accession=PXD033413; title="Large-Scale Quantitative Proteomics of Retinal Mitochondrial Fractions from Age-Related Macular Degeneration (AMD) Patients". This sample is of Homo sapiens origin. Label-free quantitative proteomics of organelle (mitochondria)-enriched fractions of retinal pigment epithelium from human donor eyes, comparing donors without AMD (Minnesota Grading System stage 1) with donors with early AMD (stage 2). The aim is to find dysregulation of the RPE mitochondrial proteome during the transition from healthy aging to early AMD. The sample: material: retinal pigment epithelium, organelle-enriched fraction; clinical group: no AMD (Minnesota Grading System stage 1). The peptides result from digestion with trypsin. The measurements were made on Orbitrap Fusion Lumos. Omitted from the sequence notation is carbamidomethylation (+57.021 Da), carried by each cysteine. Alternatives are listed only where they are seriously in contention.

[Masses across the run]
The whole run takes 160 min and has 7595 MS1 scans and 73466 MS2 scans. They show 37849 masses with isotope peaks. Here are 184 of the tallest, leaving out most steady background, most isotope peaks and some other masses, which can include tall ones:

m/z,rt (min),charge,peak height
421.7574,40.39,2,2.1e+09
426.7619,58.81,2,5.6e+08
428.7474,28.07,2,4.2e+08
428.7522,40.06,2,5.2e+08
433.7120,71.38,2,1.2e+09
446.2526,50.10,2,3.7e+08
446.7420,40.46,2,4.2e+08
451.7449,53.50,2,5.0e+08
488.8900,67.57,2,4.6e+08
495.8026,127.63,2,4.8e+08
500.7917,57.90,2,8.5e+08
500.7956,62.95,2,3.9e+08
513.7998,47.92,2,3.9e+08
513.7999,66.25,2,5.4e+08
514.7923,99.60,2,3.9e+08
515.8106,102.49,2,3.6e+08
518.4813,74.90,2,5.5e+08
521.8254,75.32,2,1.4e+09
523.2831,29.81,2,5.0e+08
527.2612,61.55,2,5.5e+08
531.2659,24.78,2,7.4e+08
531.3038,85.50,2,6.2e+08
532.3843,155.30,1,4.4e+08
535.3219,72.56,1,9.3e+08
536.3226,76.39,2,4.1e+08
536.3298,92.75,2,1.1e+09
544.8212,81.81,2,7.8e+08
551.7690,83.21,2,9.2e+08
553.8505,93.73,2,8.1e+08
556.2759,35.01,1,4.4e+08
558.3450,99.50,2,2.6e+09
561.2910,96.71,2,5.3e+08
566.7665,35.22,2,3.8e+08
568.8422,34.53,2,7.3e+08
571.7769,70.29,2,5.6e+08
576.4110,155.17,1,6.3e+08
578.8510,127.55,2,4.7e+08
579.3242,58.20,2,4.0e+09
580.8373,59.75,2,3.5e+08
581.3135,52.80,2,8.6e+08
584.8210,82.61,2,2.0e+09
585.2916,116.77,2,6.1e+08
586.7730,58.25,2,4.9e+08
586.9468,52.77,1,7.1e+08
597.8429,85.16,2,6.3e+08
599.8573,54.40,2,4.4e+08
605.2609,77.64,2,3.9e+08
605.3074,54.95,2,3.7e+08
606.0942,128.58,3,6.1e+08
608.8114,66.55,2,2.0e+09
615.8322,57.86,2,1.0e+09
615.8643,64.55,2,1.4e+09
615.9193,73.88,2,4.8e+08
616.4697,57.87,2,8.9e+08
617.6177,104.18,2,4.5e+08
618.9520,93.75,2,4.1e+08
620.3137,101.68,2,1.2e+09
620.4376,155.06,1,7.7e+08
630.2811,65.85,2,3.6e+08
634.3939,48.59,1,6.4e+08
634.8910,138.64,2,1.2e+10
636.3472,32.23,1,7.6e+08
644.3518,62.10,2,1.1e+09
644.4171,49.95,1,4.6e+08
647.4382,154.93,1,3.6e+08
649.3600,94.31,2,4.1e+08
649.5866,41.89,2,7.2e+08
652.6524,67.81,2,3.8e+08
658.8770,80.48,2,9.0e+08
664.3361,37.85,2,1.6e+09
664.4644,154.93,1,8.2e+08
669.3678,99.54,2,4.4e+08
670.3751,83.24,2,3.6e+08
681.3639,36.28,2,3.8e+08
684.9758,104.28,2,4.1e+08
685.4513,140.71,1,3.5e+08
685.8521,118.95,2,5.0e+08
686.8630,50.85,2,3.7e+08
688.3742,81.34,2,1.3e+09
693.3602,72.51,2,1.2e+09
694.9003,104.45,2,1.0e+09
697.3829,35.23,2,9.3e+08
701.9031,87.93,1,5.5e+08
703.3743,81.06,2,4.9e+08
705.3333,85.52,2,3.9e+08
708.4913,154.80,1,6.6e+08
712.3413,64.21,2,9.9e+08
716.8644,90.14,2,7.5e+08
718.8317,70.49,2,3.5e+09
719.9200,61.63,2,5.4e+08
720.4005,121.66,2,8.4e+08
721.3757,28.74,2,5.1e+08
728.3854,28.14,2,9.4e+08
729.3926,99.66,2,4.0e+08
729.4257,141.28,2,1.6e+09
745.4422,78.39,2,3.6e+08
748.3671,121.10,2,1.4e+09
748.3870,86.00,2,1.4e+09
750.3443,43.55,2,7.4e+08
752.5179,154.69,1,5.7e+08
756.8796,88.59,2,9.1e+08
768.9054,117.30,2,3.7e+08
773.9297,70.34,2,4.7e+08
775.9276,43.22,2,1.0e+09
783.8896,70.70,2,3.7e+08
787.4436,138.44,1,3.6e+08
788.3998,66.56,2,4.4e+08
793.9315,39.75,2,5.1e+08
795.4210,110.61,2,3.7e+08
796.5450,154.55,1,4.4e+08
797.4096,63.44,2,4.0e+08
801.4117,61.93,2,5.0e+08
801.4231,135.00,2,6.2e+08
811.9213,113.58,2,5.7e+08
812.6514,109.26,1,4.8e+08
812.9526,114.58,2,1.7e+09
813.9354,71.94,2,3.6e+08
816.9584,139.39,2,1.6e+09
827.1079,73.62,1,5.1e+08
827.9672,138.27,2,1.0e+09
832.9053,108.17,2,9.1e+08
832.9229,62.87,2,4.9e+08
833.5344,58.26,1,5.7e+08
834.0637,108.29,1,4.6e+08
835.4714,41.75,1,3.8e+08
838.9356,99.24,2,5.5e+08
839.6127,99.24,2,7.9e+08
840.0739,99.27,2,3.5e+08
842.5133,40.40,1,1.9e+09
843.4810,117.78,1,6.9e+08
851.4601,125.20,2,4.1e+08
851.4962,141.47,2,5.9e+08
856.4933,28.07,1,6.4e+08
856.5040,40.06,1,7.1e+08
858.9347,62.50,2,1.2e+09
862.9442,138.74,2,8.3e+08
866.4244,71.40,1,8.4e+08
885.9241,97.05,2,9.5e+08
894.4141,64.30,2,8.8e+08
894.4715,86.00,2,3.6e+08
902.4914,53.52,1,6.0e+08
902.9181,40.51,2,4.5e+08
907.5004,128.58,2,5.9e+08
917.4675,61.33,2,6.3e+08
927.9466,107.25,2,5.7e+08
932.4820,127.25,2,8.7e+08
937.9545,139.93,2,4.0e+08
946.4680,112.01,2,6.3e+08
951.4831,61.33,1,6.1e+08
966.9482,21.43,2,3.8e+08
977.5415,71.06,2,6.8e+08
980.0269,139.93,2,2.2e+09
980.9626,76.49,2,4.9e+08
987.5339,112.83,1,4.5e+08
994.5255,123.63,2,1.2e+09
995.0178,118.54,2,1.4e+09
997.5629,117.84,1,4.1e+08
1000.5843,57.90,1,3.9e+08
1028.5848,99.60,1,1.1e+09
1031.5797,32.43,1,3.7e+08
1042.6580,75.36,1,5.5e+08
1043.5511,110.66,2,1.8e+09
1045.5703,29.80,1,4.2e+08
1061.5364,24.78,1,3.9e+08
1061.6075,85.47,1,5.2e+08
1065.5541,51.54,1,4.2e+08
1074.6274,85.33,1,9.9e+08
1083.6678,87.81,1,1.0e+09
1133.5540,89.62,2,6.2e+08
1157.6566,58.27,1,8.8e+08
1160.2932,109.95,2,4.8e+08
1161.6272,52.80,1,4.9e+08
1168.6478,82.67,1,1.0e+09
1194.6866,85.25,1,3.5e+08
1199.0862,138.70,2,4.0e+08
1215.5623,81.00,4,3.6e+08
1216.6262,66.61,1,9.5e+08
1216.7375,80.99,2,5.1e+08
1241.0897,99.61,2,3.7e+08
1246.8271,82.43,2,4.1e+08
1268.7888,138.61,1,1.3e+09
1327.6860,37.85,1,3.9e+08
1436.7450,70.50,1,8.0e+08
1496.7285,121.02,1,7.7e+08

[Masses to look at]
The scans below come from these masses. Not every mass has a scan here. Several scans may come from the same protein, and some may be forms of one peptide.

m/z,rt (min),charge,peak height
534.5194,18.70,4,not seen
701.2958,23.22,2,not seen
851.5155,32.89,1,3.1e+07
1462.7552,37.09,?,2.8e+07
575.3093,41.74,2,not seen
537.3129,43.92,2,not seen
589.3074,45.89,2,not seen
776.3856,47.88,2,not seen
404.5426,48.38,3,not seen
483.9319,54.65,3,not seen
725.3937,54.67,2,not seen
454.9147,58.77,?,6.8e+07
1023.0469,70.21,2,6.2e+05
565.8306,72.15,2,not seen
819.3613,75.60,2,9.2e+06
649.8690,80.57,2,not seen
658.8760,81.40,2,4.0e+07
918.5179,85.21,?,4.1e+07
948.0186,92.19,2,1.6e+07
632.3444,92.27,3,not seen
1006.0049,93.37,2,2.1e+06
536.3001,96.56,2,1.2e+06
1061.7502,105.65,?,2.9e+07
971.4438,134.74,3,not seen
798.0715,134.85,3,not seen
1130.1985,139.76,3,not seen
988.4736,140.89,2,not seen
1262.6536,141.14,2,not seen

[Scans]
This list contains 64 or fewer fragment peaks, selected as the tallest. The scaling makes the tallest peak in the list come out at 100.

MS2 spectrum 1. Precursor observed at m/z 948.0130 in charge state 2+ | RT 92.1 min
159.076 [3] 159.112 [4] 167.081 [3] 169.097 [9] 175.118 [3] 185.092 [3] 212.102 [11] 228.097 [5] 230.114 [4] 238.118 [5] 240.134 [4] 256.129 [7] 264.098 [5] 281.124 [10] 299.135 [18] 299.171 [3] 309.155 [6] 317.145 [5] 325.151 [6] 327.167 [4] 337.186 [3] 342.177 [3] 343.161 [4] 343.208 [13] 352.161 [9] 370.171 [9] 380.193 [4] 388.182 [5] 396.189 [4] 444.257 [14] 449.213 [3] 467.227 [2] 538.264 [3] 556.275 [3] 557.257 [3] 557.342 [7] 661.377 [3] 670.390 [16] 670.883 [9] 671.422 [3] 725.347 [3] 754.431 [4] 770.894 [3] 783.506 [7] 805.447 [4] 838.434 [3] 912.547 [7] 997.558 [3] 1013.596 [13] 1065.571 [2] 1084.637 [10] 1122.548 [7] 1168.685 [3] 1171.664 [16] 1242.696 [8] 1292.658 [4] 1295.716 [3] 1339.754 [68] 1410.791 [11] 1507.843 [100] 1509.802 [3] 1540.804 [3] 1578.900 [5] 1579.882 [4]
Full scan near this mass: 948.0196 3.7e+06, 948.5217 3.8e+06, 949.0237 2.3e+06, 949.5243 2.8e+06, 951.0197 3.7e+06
Putative peptide: ASASAPAPASATEILLTPAR (99%)
Source protein: Integral membrane protein 2C (ITM2C, Q9NQX7)
Marked peaks: b2 159.076; int AP 169.097; y1 175.118; b3-18 212.102; b3 230.114; int SAP-18 238.118; int APA 240.134; int SAP 256.129; b4-18 299.135; b4 317.145; int ASAP 327.167; int APAP 337.186; y3 343.208; b5-18 370.171; b5 388.182; y4 444.257; b6-18 467.227; b7-18 538.264; b7 556.275; int PASATE 557.257; y5 557.342; y13-18(2+) 661.377; y13(2+) 670.390; y15(2+) 754.431; y7 783.506; y8 912.547; y9 1013.596; y10 1084.637; y11 1171.664; y12 1242.696; y13 1339.754; y14 1410.791; y15 1507.843; y16 1578.900

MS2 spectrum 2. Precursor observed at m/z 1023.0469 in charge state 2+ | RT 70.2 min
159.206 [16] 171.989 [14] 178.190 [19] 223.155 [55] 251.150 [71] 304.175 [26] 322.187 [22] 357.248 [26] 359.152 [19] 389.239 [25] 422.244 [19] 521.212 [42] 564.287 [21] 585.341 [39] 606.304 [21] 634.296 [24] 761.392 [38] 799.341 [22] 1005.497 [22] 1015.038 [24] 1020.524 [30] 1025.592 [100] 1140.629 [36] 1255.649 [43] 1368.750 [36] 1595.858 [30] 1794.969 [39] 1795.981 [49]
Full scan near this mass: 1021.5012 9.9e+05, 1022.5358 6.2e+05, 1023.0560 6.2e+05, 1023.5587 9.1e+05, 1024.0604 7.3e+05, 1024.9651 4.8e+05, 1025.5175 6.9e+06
Putative peptide: HLAQNLIDDGPVRPSVWK (90%)
Source protein: Transient receptor potential cation channel subfamily M member 7 (TRPM7, Q96QT4)
Marked peaks: a2 223.155; b2 251.150; b3-18 304.175; b3 322.187; b5 564.287; b9 1020.524; y9 1025.592; y10 1140.629; y11 1255.649; y12 1368.750; y14 1595.858; y16 1794.969; y16 isotope 1795.981

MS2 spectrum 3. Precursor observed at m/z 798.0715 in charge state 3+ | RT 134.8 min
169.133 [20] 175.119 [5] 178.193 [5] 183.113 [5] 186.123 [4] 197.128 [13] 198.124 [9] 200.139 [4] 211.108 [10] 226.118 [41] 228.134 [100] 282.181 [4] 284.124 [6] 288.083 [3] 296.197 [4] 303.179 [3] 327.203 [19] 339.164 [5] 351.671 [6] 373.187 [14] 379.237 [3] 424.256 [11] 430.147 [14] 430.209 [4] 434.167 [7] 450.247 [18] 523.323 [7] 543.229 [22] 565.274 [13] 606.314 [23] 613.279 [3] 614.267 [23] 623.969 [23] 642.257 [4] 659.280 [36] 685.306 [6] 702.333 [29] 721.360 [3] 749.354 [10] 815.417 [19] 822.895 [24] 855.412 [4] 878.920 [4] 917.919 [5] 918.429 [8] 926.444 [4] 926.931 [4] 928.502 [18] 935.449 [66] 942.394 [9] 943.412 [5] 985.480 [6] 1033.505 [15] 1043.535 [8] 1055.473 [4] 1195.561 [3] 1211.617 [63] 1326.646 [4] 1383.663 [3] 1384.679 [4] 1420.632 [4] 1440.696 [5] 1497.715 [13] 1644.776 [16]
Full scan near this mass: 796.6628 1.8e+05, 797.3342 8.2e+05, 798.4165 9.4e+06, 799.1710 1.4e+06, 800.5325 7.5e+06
Putative peptide: INVPVPQFGGGDPADIIHDFQR (99%)
Source protein: Integral membrane protein 2C (ITM2C, Q9NQX7)
Marked peaks: int VP-28 169.133; y1 175.119; int VP 197.128; int PQ-28 198.124; a2 200.139; b2-17 211.108; int PQ 226.118; b2 228.134; int DPA 284.124; int VPV 296.197; y2 303.179; b3 327.203; y5(2+) 351.671; int PQF 373.187; b4 424.256; int PQFG 430.209; y3 450.247; b5 523.323; y4 565.274; y10(2+) 606.314; y5-17 685.306; y5 702.333; y14(2+) 749.354; y6 815.417; y15(2+) 822.895; y17-18(2+) 926.444; y17-17(2+) 926.931; y7 928.502; y17(2+) 935.449; y19(2+) 1033.505; y8 1043.535; y10 1211.617; y11 1326.646; y12 1383.663; y13 1440.696; y14 1497.715; y15 1644.776

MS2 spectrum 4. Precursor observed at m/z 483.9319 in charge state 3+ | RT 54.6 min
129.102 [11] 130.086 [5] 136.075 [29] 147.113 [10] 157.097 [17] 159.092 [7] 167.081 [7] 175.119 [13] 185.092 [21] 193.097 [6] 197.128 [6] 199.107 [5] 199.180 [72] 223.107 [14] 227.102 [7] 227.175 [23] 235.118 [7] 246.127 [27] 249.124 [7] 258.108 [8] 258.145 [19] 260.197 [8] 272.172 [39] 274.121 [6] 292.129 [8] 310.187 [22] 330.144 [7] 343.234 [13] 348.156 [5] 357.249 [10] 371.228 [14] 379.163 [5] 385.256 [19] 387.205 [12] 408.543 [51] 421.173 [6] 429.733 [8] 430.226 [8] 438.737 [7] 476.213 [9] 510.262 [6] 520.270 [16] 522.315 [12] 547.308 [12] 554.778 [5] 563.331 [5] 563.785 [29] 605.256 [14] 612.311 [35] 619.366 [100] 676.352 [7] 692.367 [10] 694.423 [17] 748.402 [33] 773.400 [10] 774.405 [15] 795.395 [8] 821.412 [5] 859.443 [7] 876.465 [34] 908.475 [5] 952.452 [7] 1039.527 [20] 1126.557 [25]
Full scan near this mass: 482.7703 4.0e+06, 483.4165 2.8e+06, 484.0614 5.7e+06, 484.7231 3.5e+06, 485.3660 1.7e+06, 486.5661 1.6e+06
Putative peptide: ILPSYQEPHLPR (99%)
Source protein: MAGUK p55 subfamily member 2 (MPP2, Q14168)
Marked peaks: imm Y 136.075; int PS-28 157.097; int PS-18 167.081; y1 175.119; int PS 185.092; int EP-28 199.107; a2 199.180; int EP 227.102; b2 227.175; int PH 235.118; int QE 258.108; y2 272.172; int YQ 292.129; y5(2+) 310.187; int PSY-18 330.144; int PSY 348.156; int SYQ 379.163; y3 385.256; y10(3+) 408.543; int YQE 421.173; y7-18(2+) 429.733; y7-17(2+) 430.226; y7(2+) 438.737; int PSYQ 476.213; y8(2+) 520.270; y4 522.315; y9-18(2+) 554.778; y9(2+) 563.785; int PSYQE 605.256; y10(2+) 612.311; y5 619.366; y6 748.402; y7-17 859.443; y7 876.465; y8 1039.527; y9 1126.557

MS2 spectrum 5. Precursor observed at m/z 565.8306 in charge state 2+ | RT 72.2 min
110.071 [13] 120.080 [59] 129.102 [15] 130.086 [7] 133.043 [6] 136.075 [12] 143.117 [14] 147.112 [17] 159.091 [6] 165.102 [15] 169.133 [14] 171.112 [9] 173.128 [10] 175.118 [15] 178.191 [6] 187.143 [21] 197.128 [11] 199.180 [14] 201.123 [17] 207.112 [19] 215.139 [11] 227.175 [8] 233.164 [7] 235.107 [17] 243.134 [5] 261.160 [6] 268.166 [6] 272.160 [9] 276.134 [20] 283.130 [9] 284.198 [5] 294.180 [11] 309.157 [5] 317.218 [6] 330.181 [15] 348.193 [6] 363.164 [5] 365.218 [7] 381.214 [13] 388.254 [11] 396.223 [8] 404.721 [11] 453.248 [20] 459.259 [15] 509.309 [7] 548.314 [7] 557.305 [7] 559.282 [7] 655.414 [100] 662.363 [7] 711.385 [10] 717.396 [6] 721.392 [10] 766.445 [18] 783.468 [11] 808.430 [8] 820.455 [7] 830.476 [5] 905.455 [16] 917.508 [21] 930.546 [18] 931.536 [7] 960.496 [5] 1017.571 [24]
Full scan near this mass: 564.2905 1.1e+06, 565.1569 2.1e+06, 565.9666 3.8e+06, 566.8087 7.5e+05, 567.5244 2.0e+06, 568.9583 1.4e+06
Putative peptide: ISFQPAVAGIK (99%)
Source protein: Integral membrane protein 2C (ITM2C, Q9NQX7)
Marked peaks: imm F 120.080; y1-18 129.102; y1-17 130.086; y1 147.112; a2 173.128; b2 201.123; int PAV 268.166; y3 317.218; b3-18 330.181; b3 348.193; int SFQ 363.164; y4 388.254; int QPAV 396.223; int PAVAGI 509.309; y7 655.414; y8-17 766.445; y8 783.468; y9 930.546; y10 1017.571

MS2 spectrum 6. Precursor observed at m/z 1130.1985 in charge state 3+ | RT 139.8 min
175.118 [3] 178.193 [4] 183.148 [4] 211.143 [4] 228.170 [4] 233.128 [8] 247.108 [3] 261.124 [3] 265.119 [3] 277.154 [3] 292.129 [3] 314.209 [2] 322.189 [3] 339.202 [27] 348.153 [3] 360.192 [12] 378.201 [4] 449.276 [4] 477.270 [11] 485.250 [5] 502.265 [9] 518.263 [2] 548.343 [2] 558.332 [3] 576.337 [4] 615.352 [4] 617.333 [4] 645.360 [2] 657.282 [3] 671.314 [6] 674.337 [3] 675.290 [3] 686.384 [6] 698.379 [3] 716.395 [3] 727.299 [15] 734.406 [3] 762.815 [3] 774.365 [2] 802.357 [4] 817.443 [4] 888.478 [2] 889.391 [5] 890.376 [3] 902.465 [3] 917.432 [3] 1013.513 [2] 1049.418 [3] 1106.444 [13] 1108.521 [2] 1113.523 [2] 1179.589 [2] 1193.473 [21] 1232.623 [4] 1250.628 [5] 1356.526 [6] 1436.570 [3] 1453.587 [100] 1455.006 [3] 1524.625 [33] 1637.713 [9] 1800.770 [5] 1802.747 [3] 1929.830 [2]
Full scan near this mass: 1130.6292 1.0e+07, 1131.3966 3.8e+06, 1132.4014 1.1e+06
Putative peptide: YTIVVSATASDAAPLQYLAPYSGCSMGEYFR (99%)
Source protein: ATP synthase F(1) complex subunit alpha, mitochondrial (ATP5F1A, P25705)
Marked peaks: y1 175.118; int PL-28 183.148; int PL 211.143; int PY-28 233.128; b2-18 247.108; int PY 261.124; b2 265.119; int YL 277.154; int QY 292.129; int TIV 314.209; y2 322.189; int PLQ 339.202; int PYS 348.153; b3-18 360.192; b3 378.201; a4 449.276; b4 477.270; y3 485.250; int PLQY 502.265; a5 548.343; b5-18 558.332; b5 576.337; int PLQYL 615.352; b6-18 645.360; y5 671.314; int PLQYLA 686.384; b7-18 716.395; y12(2+) 727.299; b7 734.406; y13(2+) 762.815; y6 802.357; b8-18 817.443; b9-18 888.478; y7 889.391; y8 1049.418; y9 1106.444; b12 1179.589; y10 1193.473; b13-18 1232.623; b13 1250.628; y11 1356.526; y12-17 1436.570; y12 1453.587; y13 1524.625; y14 1637.713; y15 1800.770

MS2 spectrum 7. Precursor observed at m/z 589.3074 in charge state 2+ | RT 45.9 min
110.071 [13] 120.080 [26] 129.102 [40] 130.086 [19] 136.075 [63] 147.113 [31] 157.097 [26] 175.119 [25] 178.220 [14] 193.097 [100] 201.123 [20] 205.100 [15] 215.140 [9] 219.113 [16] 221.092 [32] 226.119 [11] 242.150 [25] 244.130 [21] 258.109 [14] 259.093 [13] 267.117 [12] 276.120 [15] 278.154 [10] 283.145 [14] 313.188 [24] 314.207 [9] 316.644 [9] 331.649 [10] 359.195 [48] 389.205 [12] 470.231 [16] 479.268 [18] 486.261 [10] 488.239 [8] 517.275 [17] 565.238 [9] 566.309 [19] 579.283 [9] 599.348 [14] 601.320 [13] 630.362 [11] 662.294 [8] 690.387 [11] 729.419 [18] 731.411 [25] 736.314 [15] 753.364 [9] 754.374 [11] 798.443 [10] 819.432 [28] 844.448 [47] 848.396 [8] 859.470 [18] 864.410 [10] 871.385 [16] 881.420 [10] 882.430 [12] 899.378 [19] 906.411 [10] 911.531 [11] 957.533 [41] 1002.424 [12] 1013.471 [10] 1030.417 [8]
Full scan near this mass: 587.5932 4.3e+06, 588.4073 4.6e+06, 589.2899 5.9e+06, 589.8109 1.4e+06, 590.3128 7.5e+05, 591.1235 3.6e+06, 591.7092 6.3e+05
Putative peptide: GYLDKLEPS[+27.9949]K (90%)
Source protein: ATP synthase F(1) complex subunit alpha, mitochondrial (ATP5F1A, P25705)
Marked peaks: y1-18 129.102; y1-17 130.086; imm Y 136.075; y1 147.113; a2 193.097; b2 221.092; y2-18 244.130; y3 359.195; y4-18 470.231; y8(2+) 479.268; int DKLE 486.261; y4 488.239; y5 601.320; b6 690.387; y6 729.419; b7 819.432; y7 844.448; y8 957.533

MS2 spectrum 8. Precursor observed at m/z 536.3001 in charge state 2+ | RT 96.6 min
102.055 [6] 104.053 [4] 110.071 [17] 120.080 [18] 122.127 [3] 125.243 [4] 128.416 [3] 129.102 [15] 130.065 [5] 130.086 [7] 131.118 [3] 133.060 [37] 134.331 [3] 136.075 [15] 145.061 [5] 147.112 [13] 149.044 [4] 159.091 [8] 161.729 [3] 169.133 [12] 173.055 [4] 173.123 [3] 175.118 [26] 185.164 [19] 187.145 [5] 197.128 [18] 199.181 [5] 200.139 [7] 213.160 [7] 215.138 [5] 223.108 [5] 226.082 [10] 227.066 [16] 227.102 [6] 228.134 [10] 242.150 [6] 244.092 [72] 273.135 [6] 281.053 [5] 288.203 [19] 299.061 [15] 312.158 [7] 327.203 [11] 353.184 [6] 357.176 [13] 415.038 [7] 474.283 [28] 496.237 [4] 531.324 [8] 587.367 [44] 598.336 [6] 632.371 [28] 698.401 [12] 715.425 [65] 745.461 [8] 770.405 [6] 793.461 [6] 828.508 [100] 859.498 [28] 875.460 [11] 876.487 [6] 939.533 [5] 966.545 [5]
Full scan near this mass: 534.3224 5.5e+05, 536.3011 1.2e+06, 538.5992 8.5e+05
Putative peptide: DQLQLWIR (99%)
Source protein: Torsin-1A (TOR1A, O14656)
Marked peaks: imm W 159.091; y1 175.118; b2-18 226.082; b2-17 227.066; int QL 242.150; b2 244.092; y2 288.203; b3 357.176; y3 474.283; y4 587.367; y5-17 698.401; y5 715.425; y6 828.508; y7-17 939.533

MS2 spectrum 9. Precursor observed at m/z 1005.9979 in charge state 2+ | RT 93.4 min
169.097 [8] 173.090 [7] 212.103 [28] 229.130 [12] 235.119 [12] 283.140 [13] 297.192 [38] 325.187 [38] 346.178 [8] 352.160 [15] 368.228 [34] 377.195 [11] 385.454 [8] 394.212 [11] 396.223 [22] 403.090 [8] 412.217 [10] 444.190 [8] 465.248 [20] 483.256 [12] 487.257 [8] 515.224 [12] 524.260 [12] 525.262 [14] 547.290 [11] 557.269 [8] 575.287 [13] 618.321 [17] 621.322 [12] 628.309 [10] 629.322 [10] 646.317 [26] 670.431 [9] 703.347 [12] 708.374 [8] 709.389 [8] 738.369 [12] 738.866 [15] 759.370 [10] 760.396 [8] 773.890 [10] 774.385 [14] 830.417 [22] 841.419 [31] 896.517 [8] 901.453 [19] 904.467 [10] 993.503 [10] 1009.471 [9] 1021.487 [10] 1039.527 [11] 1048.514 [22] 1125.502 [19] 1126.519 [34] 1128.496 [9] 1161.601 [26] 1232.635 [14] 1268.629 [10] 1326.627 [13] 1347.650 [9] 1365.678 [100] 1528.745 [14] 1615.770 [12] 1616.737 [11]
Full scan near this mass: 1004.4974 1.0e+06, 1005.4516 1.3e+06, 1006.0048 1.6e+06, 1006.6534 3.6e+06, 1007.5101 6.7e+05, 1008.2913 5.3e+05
Putative peptide: APGGLSYPAASPTPHAAFLAD (99%)
Source protein: Protein YIF1B (YIF1B, Q5BJH7)
Marked peaks: b2 169.097; int PGG 212.103; b4 283.140; int PGGL 325.187; a5 368.228; int PHAA 377.195; b5 396.223; int PGGLS 412.217; b6-18 465.248; b6 483.256; int PHAAF 524.260; a7 618.321; b7-18 628.309; b7 646.317; b16(2+) 738.369; b16(2+) isotope 738.866; b17(2+) 773.890; b17(2+) isotope 774.385; y8 841.419; y10 1039.527; y13 1268.629; y14 1365.678; y15 1528.745; y16 1615.770

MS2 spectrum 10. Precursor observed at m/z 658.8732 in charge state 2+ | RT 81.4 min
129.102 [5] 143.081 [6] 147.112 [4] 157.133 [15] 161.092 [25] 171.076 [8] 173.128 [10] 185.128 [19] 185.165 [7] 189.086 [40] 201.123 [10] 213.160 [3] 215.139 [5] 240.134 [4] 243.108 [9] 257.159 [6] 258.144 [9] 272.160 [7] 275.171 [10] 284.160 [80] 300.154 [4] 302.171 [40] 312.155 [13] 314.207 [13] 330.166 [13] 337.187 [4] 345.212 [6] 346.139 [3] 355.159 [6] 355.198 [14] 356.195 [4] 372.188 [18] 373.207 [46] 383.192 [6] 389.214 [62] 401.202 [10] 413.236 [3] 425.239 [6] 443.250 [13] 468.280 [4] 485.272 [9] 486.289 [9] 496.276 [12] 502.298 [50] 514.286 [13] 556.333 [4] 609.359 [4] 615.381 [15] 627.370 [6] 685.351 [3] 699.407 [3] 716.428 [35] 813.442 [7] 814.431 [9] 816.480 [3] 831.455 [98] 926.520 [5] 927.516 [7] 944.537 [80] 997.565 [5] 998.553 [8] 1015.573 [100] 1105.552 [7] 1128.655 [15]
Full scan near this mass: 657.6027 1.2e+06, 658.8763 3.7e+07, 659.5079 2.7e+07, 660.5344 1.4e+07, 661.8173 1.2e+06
Putative peptide: TSIAIDTIINQK (99%)
Source protein: ATP synthase F(1) complex subunit alpha, mitochondrial (ATP5F1A, P25705)
Marked peaks: y1-18 129.102; y1 147.112; int IA-28 157.133; a2 161.092; b2-18 171.076; int SI-28 173.128; int IA 185.128; b2 189.086; int SI 201.123; int TI 215.139; int NQ 243.108; y2-18 257.159; y2-17 258.144; int SIA 272.160; y2 275.171; b3-18 284.160; int AID 300.154; b3 302.171; int IDT-18 312.155; int IDT 330.166; a4 345.212; b4-18 355.198; y3-17 372.188; b4 373.207; y3 389.214; int AIDT 401.202; int IAID 413.236; int IDTI 443.250; b5-18 468.280; y4-17 485.272; b5 486.289; y4 502.298; y5 615.381; y6-17 699.407; y6 716.428; y7-18 813.442; y7-17 814.431; y7 831.455; y8-18 926.520; y8-17 927.516; y8 944.537; y9-18 997.565; y9-17 998.553; y9 1015.573; y10 1128.655

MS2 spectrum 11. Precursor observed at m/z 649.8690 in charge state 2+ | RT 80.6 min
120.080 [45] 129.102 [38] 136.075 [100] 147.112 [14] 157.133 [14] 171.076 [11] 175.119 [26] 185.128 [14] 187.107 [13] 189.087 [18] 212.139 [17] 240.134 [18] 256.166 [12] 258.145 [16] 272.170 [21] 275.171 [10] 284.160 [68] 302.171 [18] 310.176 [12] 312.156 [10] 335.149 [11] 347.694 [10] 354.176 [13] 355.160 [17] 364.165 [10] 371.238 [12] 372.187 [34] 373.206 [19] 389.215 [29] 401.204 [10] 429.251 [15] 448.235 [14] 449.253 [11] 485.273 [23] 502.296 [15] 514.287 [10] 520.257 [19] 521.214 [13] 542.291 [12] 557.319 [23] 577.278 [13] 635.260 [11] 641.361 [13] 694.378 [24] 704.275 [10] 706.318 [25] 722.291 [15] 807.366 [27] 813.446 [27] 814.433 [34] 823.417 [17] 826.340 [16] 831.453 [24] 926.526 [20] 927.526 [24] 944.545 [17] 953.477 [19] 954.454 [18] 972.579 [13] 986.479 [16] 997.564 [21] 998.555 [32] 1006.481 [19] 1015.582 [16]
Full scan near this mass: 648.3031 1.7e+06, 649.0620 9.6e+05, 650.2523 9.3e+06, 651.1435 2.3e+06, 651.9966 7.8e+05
Against scan 10, this peptide measures about 18.01 Da lighter. Recurring here: that scan's b2, b3, b4, y1, y2, y3 and y4. Shifted by that mass: that scan's y7 to 813.446, y8 to 926.526, y9 to 997.564.
Putative peptide: TSIAID[-18.0106]TIINQK (60%); else TSIAIDT[-18.0106]IINQK (25%); else another sequence or form (15%)
The doubt is over which residue is modified.
Source protein: ATP synthase F(1) complex subunit alpha, mitochondrial (ATP5F1A, P25705)
Marked peaks under the best match: y1-18 129.102; y1 147.112; b2-18 171.076; b2 189.087; y2-17 258.145; y2 275.171; b3-18 284.160; b3 302.171; int ID[-18.0106]T 312.156; y3-17 372.187; b4 373.206; y3 389.215; y4-17 485.273; y4 502.296; precursor-17(2+) 641.361; y7 813.446; y8 926.526; y8 isotope 927.526; y9 997.564

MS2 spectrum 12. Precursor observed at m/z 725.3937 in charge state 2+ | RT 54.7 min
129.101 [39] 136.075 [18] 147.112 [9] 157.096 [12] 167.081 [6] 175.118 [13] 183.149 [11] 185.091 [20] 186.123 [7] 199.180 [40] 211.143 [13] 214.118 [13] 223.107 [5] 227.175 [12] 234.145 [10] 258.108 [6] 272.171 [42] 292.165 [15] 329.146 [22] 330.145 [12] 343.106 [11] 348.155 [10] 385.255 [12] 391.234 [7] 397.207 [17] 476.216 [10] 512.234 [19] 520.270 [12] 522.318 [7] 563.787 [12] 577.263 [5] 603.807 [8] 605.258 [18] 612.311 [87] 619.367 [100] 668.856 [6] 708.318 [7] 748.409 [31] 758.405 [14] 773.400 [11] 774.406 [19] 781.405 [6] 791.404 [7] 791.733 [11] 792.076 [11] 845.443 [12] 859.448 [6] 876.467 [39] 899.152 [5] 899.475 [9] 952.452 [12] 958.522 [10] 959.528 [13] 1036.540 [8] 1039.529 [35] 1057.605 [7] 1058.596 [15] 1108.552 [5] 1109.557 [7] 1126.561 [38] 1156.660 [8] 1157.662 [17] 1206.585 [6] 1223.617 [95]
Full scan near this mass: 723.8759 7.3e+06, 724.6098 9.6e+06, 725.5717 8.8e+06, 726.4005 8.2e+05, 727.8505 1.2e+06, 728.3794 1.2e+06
The same neutral mass as scan 4, at another charge and at about the same time. The peaks in common include that scan's y5, y6, y7, y8, y8(2+), y9, y9(2+) and y10(2+).
Putative peptide: ILPSYQEPHLPR (99%)
Source protein: MAGUK p55 subfamily member 2 (MPP2, Q14168)
Marked peaks: imm Y 136.075; int PS-28 157.096; int PS-18 167.081; y1 175.118; int LP-28 183.149; int PS 185.091; a2 199.180; int LP 211.143; b2 227.175; int QE 258.108; y2 272.171; int PSY-18 330.145; int PSY 348.155; y3 385.255; int PSYQ 476.216; y8(2+) 520.270; y4 522.318; y9(2+) 563.787; int PSYQE 605.258; y10(2+) 612.311; y5 619.367; y11(2+) 668.856; y6 748.409; y7-17 859.448; y7 876.467; y8 1039.529; y9-18 1108.552; y9-18 isotope 1109.557; y9 1126.561; y10-17 1206.585; y10 1223.617

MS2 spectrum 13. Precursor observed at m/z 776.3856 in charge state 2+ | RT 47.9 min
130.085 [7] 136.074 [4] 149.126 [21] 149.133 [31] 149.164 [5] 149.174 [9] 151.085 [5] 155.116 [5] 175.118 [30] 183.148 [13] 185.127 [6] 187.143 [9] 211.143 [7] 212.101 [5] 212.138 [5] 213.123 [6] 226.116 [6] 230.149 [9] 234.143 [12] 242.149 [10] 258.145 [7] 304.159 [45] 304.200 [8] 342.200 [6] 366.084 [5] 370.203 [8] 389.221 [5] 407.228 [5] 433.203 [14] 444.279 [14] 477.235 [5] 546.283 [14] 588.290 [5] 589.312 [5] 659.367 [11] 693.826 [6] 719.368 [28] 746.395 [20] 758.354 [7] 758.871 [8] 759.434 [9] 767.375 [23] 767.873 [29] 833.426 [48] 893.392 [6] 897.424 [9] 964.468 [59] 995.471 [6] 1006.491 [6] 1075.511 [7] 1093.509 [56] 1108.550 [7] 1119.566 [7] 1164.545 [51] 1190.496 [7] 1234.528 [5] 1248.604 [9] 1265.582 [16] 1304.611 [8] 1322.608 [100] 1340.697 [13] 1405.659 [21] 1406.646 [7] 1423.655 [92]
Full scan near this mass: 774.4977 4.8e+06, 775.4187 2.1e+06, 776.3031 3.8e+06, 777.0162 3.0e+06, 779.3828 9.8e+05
Putative peptide: KTGTAEMSSILEER (99%)
Source protein: ATP synthase F(1) complex subunit alpha, mitochondrial (ATP5F1A, P25705)
Marked peaks: y1 175.118; b2-18 212.138; b2-17 213.123; b2 230.149; y2 304.159; b4-18 370.203; y3 433.203; y4 546.283; b6 588.290; y5 659.367; y6 746.395; precursor-18(2+) 767.375; precursor-17(2+) 767.873; y7 833.426; b9 893.392; y8 964.468; b10 1006.491; y9-18 1075.511; y9 1093.509; b11 1119.566; y10 1164.545; b12 1248.604; y11 1265.582; y12-18 1304.611; y12 1322.608; y13-18 1405.659; y13-17 1406.646; y13 1423.655

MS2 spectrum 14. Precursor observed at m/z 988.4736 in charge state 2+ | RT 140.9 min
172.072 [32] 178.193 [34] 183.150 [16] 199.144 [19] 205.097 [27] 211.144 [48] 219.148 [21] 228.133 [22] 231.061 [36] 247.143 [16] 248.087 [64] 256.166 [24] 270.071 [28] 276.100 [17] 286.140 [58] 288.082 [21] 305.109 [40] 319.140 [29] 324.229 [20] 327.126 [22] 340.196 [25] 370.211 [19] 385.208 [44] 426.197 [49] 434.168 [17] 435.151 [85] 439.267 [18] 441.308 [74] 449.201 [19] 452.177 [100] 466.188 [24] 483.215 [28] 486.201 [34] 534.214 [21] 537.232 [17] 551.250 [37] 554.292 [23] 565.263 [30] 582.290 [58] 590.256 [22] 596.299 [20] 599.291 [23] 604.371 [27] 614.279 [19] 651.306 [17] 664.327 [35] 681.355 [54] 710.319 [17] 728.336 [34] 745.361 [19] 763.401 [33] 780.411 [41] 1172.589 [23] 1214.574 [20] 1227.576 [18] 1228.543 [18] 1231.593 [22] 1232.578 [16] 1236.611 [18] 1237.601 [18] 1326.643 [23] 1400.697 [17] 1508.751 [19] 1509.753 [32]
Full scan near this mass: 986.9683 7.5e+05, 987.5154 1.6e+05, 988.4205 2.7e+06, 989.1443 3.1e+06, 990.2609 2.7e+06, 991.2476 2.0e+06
Putative peptide: GMSLNLEPDNVGVVVFGND (90%)
Source protein: ATP synthase F(1) complex subunit alpha, mitochondrial (ATP5F1A, P25705)
Marked peaks: y2-17 231.061; y2 248.087; int VGV 256.166; b3 276.100; y3-17 288.082; y3 305.109; int FGN 319.140; int NVGV 370.211; int PDNV 426.197; y4-18 434.168; y4-17 435.151; y4 452.177; b5-17 486.201; y5-17 534.214; y5 551.250; int PDNVGV 582.290; b6-17 599.291; b7-17 728.336; b7 745.361; y12-17 1214.574; b12 1227.576; y12 1231.593; b13 1326.643

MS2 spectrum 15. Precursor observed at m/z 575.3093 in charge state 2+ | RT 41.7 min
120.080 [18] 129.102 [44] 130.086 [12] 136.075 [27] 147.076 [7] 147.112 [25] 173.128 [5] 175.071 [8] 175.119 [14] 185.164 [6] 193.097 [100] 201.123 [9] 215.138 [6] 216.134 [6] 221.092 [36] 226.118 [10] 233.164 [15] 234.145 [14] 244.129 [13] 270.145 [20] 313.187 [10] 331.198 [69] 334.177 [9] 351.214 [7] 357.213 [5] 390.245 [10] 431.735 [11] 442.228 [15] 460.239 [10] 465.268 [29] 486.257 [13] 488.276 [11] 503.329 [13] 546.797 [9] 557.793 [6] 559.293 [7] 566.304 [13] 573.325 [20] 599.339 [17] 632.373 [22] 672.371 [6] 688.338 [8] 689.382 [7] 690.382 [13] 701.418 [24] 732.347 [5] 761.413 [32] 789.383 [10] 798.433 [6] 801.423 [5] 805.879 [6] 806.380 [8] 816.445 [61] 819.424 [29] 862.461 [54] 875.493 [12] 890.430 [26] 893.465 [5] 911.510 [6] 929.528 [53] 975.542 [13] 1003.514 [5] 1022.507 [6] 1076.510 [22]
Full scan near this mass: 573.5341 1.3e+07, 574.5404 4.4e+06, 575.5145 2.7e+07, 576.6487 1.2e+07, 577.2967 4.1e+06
Compared with scan 7, the neutral mass is about 28.00 Da lighter. Recurring here: that scan's b2, b6, b7 and y1. Moved by the same mass: that scan's y3 to 331.198, y4 to 460.239, y5 to 573.325, y6 to 701.418, y7 to 816.445.
Putative peptide: GYLDKLEPSK (99%)
Source protein: ATP synthase F(1) complex subunit alpha, mitochondrial (ATP5F1A, P25705)
Marked peaks: y1-18 129.102; y1-17 130.086; imm Y 136.075; y1 147.112; a2 193.097; y2-18 216.134; b2 221.092; y2 234.145; int DK 244.129; y3-18 313.187; y3 331.198; b3 334.177; y6(2+) 351.214; int LDK 357.213; y4-18 442.228; y4 460.239; y8(2+) 465.268; int DKLE 486.257; y9(2+) 546.797; precursor-18(2+) 566.304; y5 573.325; b6-18 672.371; b6 690.382; y6 701.418; y7-18 798.433; y7 816.445; b7 819.424; y8 929.528; b9 1003.514

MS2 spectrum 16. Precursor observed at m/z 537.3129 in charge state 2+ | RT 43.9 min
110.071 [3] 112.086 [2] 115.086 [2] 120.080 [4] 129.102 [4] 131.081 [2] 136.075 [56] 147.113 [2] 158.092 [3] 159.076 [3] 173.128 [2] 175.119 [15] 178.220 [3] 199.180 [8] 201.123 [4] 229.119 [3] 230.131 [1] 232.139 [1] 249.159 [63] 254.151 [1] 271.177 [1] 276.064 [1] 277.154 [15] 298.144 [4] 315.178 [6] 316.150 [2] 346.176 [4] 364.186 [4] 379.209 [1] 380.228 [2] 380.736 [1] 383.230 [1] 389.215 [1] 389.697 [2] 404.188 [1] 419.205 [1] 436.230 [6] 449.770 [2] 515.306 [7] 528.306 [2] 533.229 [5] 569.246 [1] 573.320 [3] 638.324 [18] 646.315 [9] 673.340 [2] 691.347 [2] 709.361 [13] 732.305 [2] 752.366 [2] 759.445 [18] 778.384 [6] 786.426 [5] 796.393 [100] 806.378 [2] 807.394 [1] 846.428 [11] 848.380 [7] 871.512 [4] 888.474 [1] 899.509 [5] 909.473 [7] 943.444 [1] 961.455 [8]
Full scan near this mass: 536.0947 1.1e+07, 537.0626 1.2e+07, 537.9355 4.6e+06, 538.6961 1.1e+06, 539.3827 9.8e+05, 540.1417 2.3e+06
Putative peptide: TGRPFGGLIR (90%)
Source protein: Anion exchange protein 2 (SLC4A2, P04920)
Marked peaks: imm R-17 112.086; imm F 120.080; a2 131.081; y1-17 158.092; b2 159.076; y1 175.119; y2-17 271.177; b3 315.178; y7(2+) 380.228; y8-17(2+) 449.770; precursor-18(2+) 528.306; b7 673.340; y7 759.445; b8 786.426; a9 871.512; b9 899.509
Looks chimeric with: YLSATTGFGR (2+), giving y2 232.139; b2 277.154; b3 364.186; y3 379.209; y4 436.230; y6 638.324; y7 709.361; y8 796.393; y9 909.473

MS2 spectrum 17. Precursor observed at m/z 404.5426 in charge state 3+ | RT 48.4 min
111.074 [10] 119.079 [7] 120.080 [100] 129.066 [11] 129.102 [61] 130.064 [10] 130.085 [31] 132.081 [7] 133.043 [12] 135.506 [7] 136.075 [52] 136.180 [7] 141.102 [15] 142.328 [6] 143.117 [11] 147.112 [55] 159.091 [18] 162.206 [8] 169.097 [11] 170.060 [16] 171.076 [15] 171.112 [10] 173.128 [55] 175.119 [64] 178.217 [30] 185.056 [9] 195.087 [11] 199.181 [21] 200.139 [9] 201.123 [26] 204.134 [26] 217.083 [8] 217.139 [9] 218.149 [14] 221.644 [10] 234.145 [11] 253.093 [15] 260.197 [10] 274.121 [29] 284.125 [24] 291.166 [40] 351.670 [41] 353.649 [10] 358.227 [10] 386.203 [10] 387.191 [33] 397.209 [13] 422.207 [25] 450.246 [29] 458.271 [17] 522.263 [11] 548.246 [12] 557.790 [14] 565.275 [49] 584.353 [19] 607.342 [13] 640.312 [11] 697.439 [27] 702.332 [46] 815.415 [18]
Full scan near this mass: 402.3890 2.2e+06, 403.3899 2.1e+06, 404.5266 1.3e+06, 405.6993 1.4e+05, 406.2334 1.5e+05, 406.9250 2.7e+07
Against scan 3, this peptide measures about 1180.59 Da lighter. Recurring here: that scan's y1, y3, y4, y5, y5(2+) and y6.
Putative peptide: PADIIHDFQR (99%)
Source protein: Integral membrane protein 2C (ITM2C, Q9NQX7)
Marked peaks: imm F 120.080; a2 141.102; b2 169.097; y1 175.119; b3 284.125; y5(2+) 351.670; b4 397.209; y3 450.246; y8(2+) 522.263; y4-17 548.246; y9(2+) 557.790; y4 565.275; y5 702.332; y6 815.415

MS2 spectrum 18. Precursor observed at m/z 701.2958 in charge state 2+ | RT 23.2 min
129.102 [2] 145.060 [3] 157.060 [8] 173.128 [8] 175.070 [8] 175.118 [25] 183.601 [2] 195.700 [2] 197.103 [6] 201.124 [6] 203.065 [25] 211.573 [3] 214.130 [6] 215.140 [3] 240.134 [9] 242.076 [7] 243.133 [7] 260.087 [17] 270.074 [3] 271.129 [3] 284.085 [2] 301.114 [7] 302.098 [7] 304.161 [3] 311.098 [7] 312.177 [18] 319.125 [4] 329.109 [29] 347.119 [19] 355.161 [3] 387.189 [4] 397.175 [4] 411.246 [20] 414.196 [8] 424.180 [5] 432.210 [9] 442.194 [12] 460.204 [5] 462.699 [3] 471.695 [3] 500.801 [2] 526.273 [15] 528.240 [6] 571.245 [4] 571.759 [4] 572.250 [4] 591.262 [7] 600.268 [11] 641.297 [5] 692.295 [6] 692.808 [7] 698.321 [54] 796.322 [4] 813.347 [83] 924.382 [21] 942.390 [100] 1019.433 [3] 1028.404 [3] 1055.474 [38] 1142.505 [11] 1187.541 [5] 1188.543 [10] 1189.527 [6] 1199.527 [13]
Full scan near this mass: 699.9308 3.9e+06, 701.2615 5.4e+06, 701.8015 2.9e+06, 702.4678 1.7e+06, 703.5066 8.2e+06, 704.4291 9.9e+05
Putative peptide: SDGSLEDGDDVHR (99%)
Source protein: Serine incorporator 1 (SERINC1, Q9NRX5)
Marked peaks: int GS 145.060; int SL-28 173.128; a2 175.070; y1 175.118; int SL 201.124; b2 203.065; int LE-28 215.140; b3-18 242.076; int LE 243.133; b3 260.087; int EDG-18 284.085; int EDG 302.098; y2 312.177; a4 319.125; b4-18 329.109; b4 347.119; int GSLE 387.189; y3 411.246; a5 432.210; b5-18 442.194; b5 460.204; y8(2+) 471.695; y4 526.273; y9(2+) 528.240; y10(2+) 571.759; y11-18(2+) 591.262; y11(2+) 600.268; y5 641.297; precursor-18(2+) 692.295; y6 698.321; y7-17 796.322; y7 813.347; y8-18 924.382; y8 942.390; y9 1055.474; y10 1142.505; y11 1199.527

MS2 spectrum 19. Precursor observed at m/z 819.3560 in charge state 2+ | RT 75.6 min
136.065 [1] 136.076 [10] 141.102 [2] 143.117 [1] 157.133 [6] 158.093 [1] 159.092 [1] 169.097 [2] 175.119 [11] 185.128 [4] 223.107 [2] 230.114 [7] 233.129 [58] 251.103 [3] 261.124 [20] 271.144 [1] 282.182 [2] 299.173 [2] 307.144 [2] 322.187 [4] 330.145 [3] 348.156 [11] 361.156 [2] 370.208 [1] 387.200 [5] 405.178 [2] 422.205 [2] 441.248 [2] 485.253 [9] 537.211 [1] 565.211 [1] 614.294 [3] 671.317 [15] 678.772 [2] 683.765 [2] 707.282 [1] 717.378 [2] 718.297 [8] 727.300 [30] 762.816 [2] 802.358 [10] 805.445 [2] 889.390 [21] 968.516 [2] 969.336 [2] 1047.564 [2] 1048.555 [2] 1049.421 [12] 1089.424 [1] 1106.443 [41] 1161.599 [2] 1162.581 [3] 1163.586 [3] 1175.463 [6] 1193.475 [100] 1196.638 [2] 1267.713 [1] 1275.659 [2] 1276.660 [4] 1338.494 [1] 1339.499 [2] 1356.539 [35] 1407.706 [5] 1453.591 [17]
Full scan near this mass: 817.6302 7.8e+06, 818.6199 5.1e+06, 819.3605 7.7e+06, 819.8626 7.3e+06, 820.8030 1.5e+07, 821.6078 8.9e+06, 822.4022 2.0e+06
Against scan 6, this peptide measures about 1750.88 Da lighter. Shared peaks include that scan's y7, y8, y9, y10, y11, y12, y12(2+) and y13(2+).
Putative peptide: LAPYSGCSMGEYFR (99%)
Source protein: ATP synthase F(1) complex subunit alpha, mitochondrial (ATP5F1A, P25705)
Marked peaks: imm Y 136.076; int AP-28 141.102; a2 157.133; y1-17 158.093; int AP 169.097; y1 175.119; b2 185.128; int YS-28 223.107; int PY-28 233.129; int YS 251.103; int PY 261.124; b3 282.182; y2 322.187; int PYS-18 330.145; int PYS 348.156; int PYSG 405.178; y3 485.253; int PYSGC 565.211; y4 614.294; y5 671.317; y11(2+) 678.772; y12-18(2+) 718.297; y12(2+) 727.300; y13(2+) 762.816; y6 802.358; y7 889.390; y8 1049.421; y9-17 1089.424; y9 1106.443; y10-18 1175.463; y10 1193.475; y11 1356.539; y12 1453.591

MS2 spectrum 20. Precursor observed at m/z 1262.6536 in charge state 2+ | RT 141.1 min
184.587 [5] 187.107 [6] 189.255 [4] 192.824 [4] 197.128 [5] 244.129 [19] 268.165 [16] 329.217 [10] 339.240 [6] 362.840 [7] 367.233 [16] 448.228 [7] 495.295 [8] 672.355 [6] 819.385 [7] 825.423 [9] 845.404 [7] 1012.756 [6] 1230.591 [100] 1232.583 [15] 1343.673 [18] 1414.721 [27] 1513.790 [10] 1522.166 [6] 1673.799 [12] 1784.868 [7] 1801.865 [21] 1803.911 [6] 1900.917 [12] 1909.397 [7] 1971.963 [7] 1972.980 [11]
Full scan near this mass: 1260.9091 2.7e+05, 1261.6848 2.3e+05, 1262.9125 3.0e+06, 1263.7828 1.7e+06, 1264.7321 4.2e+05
Putative peptide: SVGLPVAVQCVALPWQEELCLR (99%)
Source protein: Fatty-acid amide hydrolase 1 (FAAH, O00519)
Marked peaks: b2 187.107; int PV 197.128; b3 244.129; int GLP 268.165; int VGLP 367.233; y3 448.228; y5-18 672.355; y9 1230.591; y10 1343.673; y11 1414.721; y12 1513.790; y13 1673.799; y14-17 1784.868; y14 1801.865; y15 1900.917; y16 1971.963; y16 isotope 1972.980

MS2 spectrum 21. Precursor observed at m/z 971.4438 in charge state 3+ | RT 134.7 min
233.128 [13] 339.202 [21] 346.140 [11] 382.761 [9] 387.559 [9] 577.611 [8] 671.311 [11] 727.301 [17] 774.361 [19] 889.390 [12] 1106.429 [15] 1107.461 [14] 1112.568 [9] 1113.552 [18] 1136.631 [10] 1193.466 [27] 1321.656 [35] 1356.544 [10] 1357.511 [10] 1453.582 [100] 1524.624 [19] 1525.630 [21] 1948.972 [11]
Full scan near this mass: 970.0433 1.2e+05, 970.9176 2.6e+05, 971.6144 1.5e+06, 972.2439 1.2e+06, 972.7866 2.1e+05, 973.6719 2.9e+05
Against scan 6, this peptide measures about 476.26 Da lighter. Shared peaks include scan 6's y5, y7, y9, y10, y11, y12, y12(2+) and y13. Shifted by that mass: scan 6's b13 to 774.361 (b9 here).
Putative peptide: VSATASDAAPLQYLAPYSGCSMGEYFR (90%)
Source protein: ATP synthase F(1) complex subunit alpha, mitochondrial (ATP5F1A, P25705)
Marked peaks: int PLQ 339.202; y5 671.311; y12(2+) 727.301; b9 774.361; y7 889.390; y9 1106.429; b12 1112.568; y10 1193.466; y11 1356.544; y12 1453.582; y13 1524.624; y13 isotope 1525.630

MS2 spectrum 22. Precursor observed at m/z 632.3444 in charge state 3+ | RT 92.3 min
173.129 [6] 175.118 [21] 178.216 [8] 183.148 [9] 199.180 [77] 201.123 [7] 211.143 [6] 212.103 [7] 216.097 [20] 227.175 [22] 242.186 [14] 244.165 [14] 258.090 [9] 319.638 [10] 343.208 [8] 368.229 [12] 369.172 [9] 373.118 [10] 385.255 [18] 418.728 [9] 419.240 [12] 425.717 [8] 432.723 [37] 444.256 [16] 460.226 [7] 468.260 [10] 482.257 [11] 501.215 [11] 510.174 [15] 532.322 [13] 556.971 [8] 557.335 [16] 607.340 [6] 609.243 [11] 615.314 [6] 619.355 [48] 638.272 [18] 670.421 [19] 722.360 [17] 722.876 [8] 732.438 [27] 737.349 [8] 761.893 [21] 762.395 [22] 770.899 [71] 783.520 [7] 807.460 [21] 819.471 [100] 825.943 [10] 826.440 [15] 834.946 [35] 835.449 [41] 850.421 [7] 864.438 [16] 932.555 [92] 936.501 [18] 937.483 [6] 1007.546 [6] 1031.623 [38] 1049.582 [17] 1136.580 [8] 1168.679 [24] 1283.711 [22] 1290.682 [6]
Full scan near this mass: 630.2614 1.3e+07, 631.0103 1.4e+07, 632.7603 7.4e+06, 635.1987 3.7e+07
The same neutral mass as scan 1, at another charge and at about the same time. Shared peaks include that scan's y1, y3, y4 and y5.
Putative peptide: ASASAPAPASATEILLTPAR (90%)
Source protein: Integral membrane protein 2C (ITM2C, Q9NQX7)
Marked peaks: y1 175.118; b3-18 212.103; y3 343.208; y4 444.256; y5 557.335; y6 670.421
Looks chimeric with: TNLESILSYPK (2+), giving b2 216.097; y2 244.165; y5 607.340; y7 807.460; y8 936.501; y9 1049.582

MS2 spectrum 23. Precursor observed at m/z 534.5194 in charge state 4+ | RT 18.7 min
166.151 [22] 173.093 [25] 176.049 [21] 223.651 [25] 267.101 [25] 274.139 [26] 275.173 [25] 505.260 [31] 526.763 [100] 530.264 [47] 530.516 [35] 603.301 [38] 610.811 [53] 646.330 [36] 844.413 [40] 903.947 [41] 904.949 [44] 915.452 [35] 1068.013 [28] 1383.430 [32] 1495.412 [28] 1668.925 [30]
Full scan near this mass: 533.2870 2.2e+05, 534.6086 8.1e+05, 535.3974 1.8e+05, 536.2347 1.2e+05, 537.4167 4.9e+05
Putative peptide: KAEGGGGGGRPGAPAAGD[-18.0106]GKTEQK (35%); else another sequence or form (65%)
Source protein: Heterogeneous nuclear ribonucleoprotein U (HNRNPU, Q00839), if the peptide is right
Marked peaks: y2 275.173; y4 505.260; b13(2+) 526.763; precursor-17(4+) 530.264; precursor-17(4+) isotope 530.516; b15(2+) 610.811; b16(2+) 646.330; y8 844.413; y21(2+) 903.947; y9 915.452

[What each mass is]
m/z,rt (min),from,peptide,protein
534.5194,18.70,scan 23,KAEGGGGGGRPGAPAAGD[-18.0106]GKTEQK (only a guess),"HNRNPU, if the peptide is right"
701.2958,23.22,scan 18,SDGSLEDGDDVHR,SERINC1
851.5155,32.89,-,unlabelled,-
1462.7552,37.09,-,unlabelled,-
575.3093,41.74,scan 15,GYLDKLEPSK,ATP5F1A
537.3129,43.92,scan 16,TGRPFGGLIR,SLC4A2
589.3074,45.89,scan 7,GYLDKLEPS[+27.9949]K,ATP5F1A
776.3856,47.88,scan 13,KTGTAEMSSILEER,ATP5F1A
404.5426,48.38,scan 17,PADIIHDFQR,ITM2C
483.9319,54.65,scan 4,ILPSYQEPHLPR,MPP2
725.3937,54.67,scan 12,ILPSYQEPHLPR,MPP2
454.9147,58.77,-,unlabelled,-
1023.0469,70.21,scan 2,HLAQNLIDDGPVRPSVWK,TRPM7
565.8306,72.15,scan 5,ISFQPAVAGIK,ITM2C
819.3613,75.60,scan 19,LAPYSGCSMGEYFR,ATP5F1A
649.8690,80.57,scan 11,TSIAID[-18.0106]TIINQK (site uncertain),ATP5F1A
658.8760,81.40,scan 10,TSIAIDTIINQK,ATP5F1A
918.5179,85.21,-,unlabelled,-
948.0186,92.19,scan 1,ASASAPAPASATEILLTPAR,ITM2C
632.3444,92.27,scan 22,ASASAPAPASATEILLTPAR,ITM2C
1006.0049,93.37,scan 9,APGGLSYPAASPTPHAAFLAD,YIF1B
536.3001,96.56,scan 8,DQLQLWIR,TOR1A
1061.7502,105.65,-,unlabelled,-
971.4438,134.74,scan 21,VSATASDAAPLQYLAPYSGCSMGEYFR,ATP5F1A
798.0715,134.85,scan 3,INVPVPQFGGGDPADIIHDFQR,ITM2C
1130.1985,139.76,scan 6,YTIVVSATASDAAPLQYLAPYSGCSMGEYFR,ATP5F1A
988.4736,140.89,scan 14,GMSLNLEPDNVGVVVFGND,ATP5F1A
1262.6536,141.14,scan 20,SVGLPVAVQCVALPWQEELCLR,FAAH

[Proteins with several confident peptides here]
- Scans 1, 3, 5, 17 and 22: 4 peptides of Integral membrane protein 2C (ITM2C, Q9NQX7). These scans cover residues 4-14, 21-40 and 129-150 of its 267 residues.
- Scans 6, 7, 10, 11, 13, 14, 15, 19 and 21: 7 peptides of ATP synthase F(1) complex subunit alpha, mitochondrial (ATP5F1A, P25705). These scans cover residues 45-58, 104-122, 219-230, 271-301 and 494-503 of its 553 residues.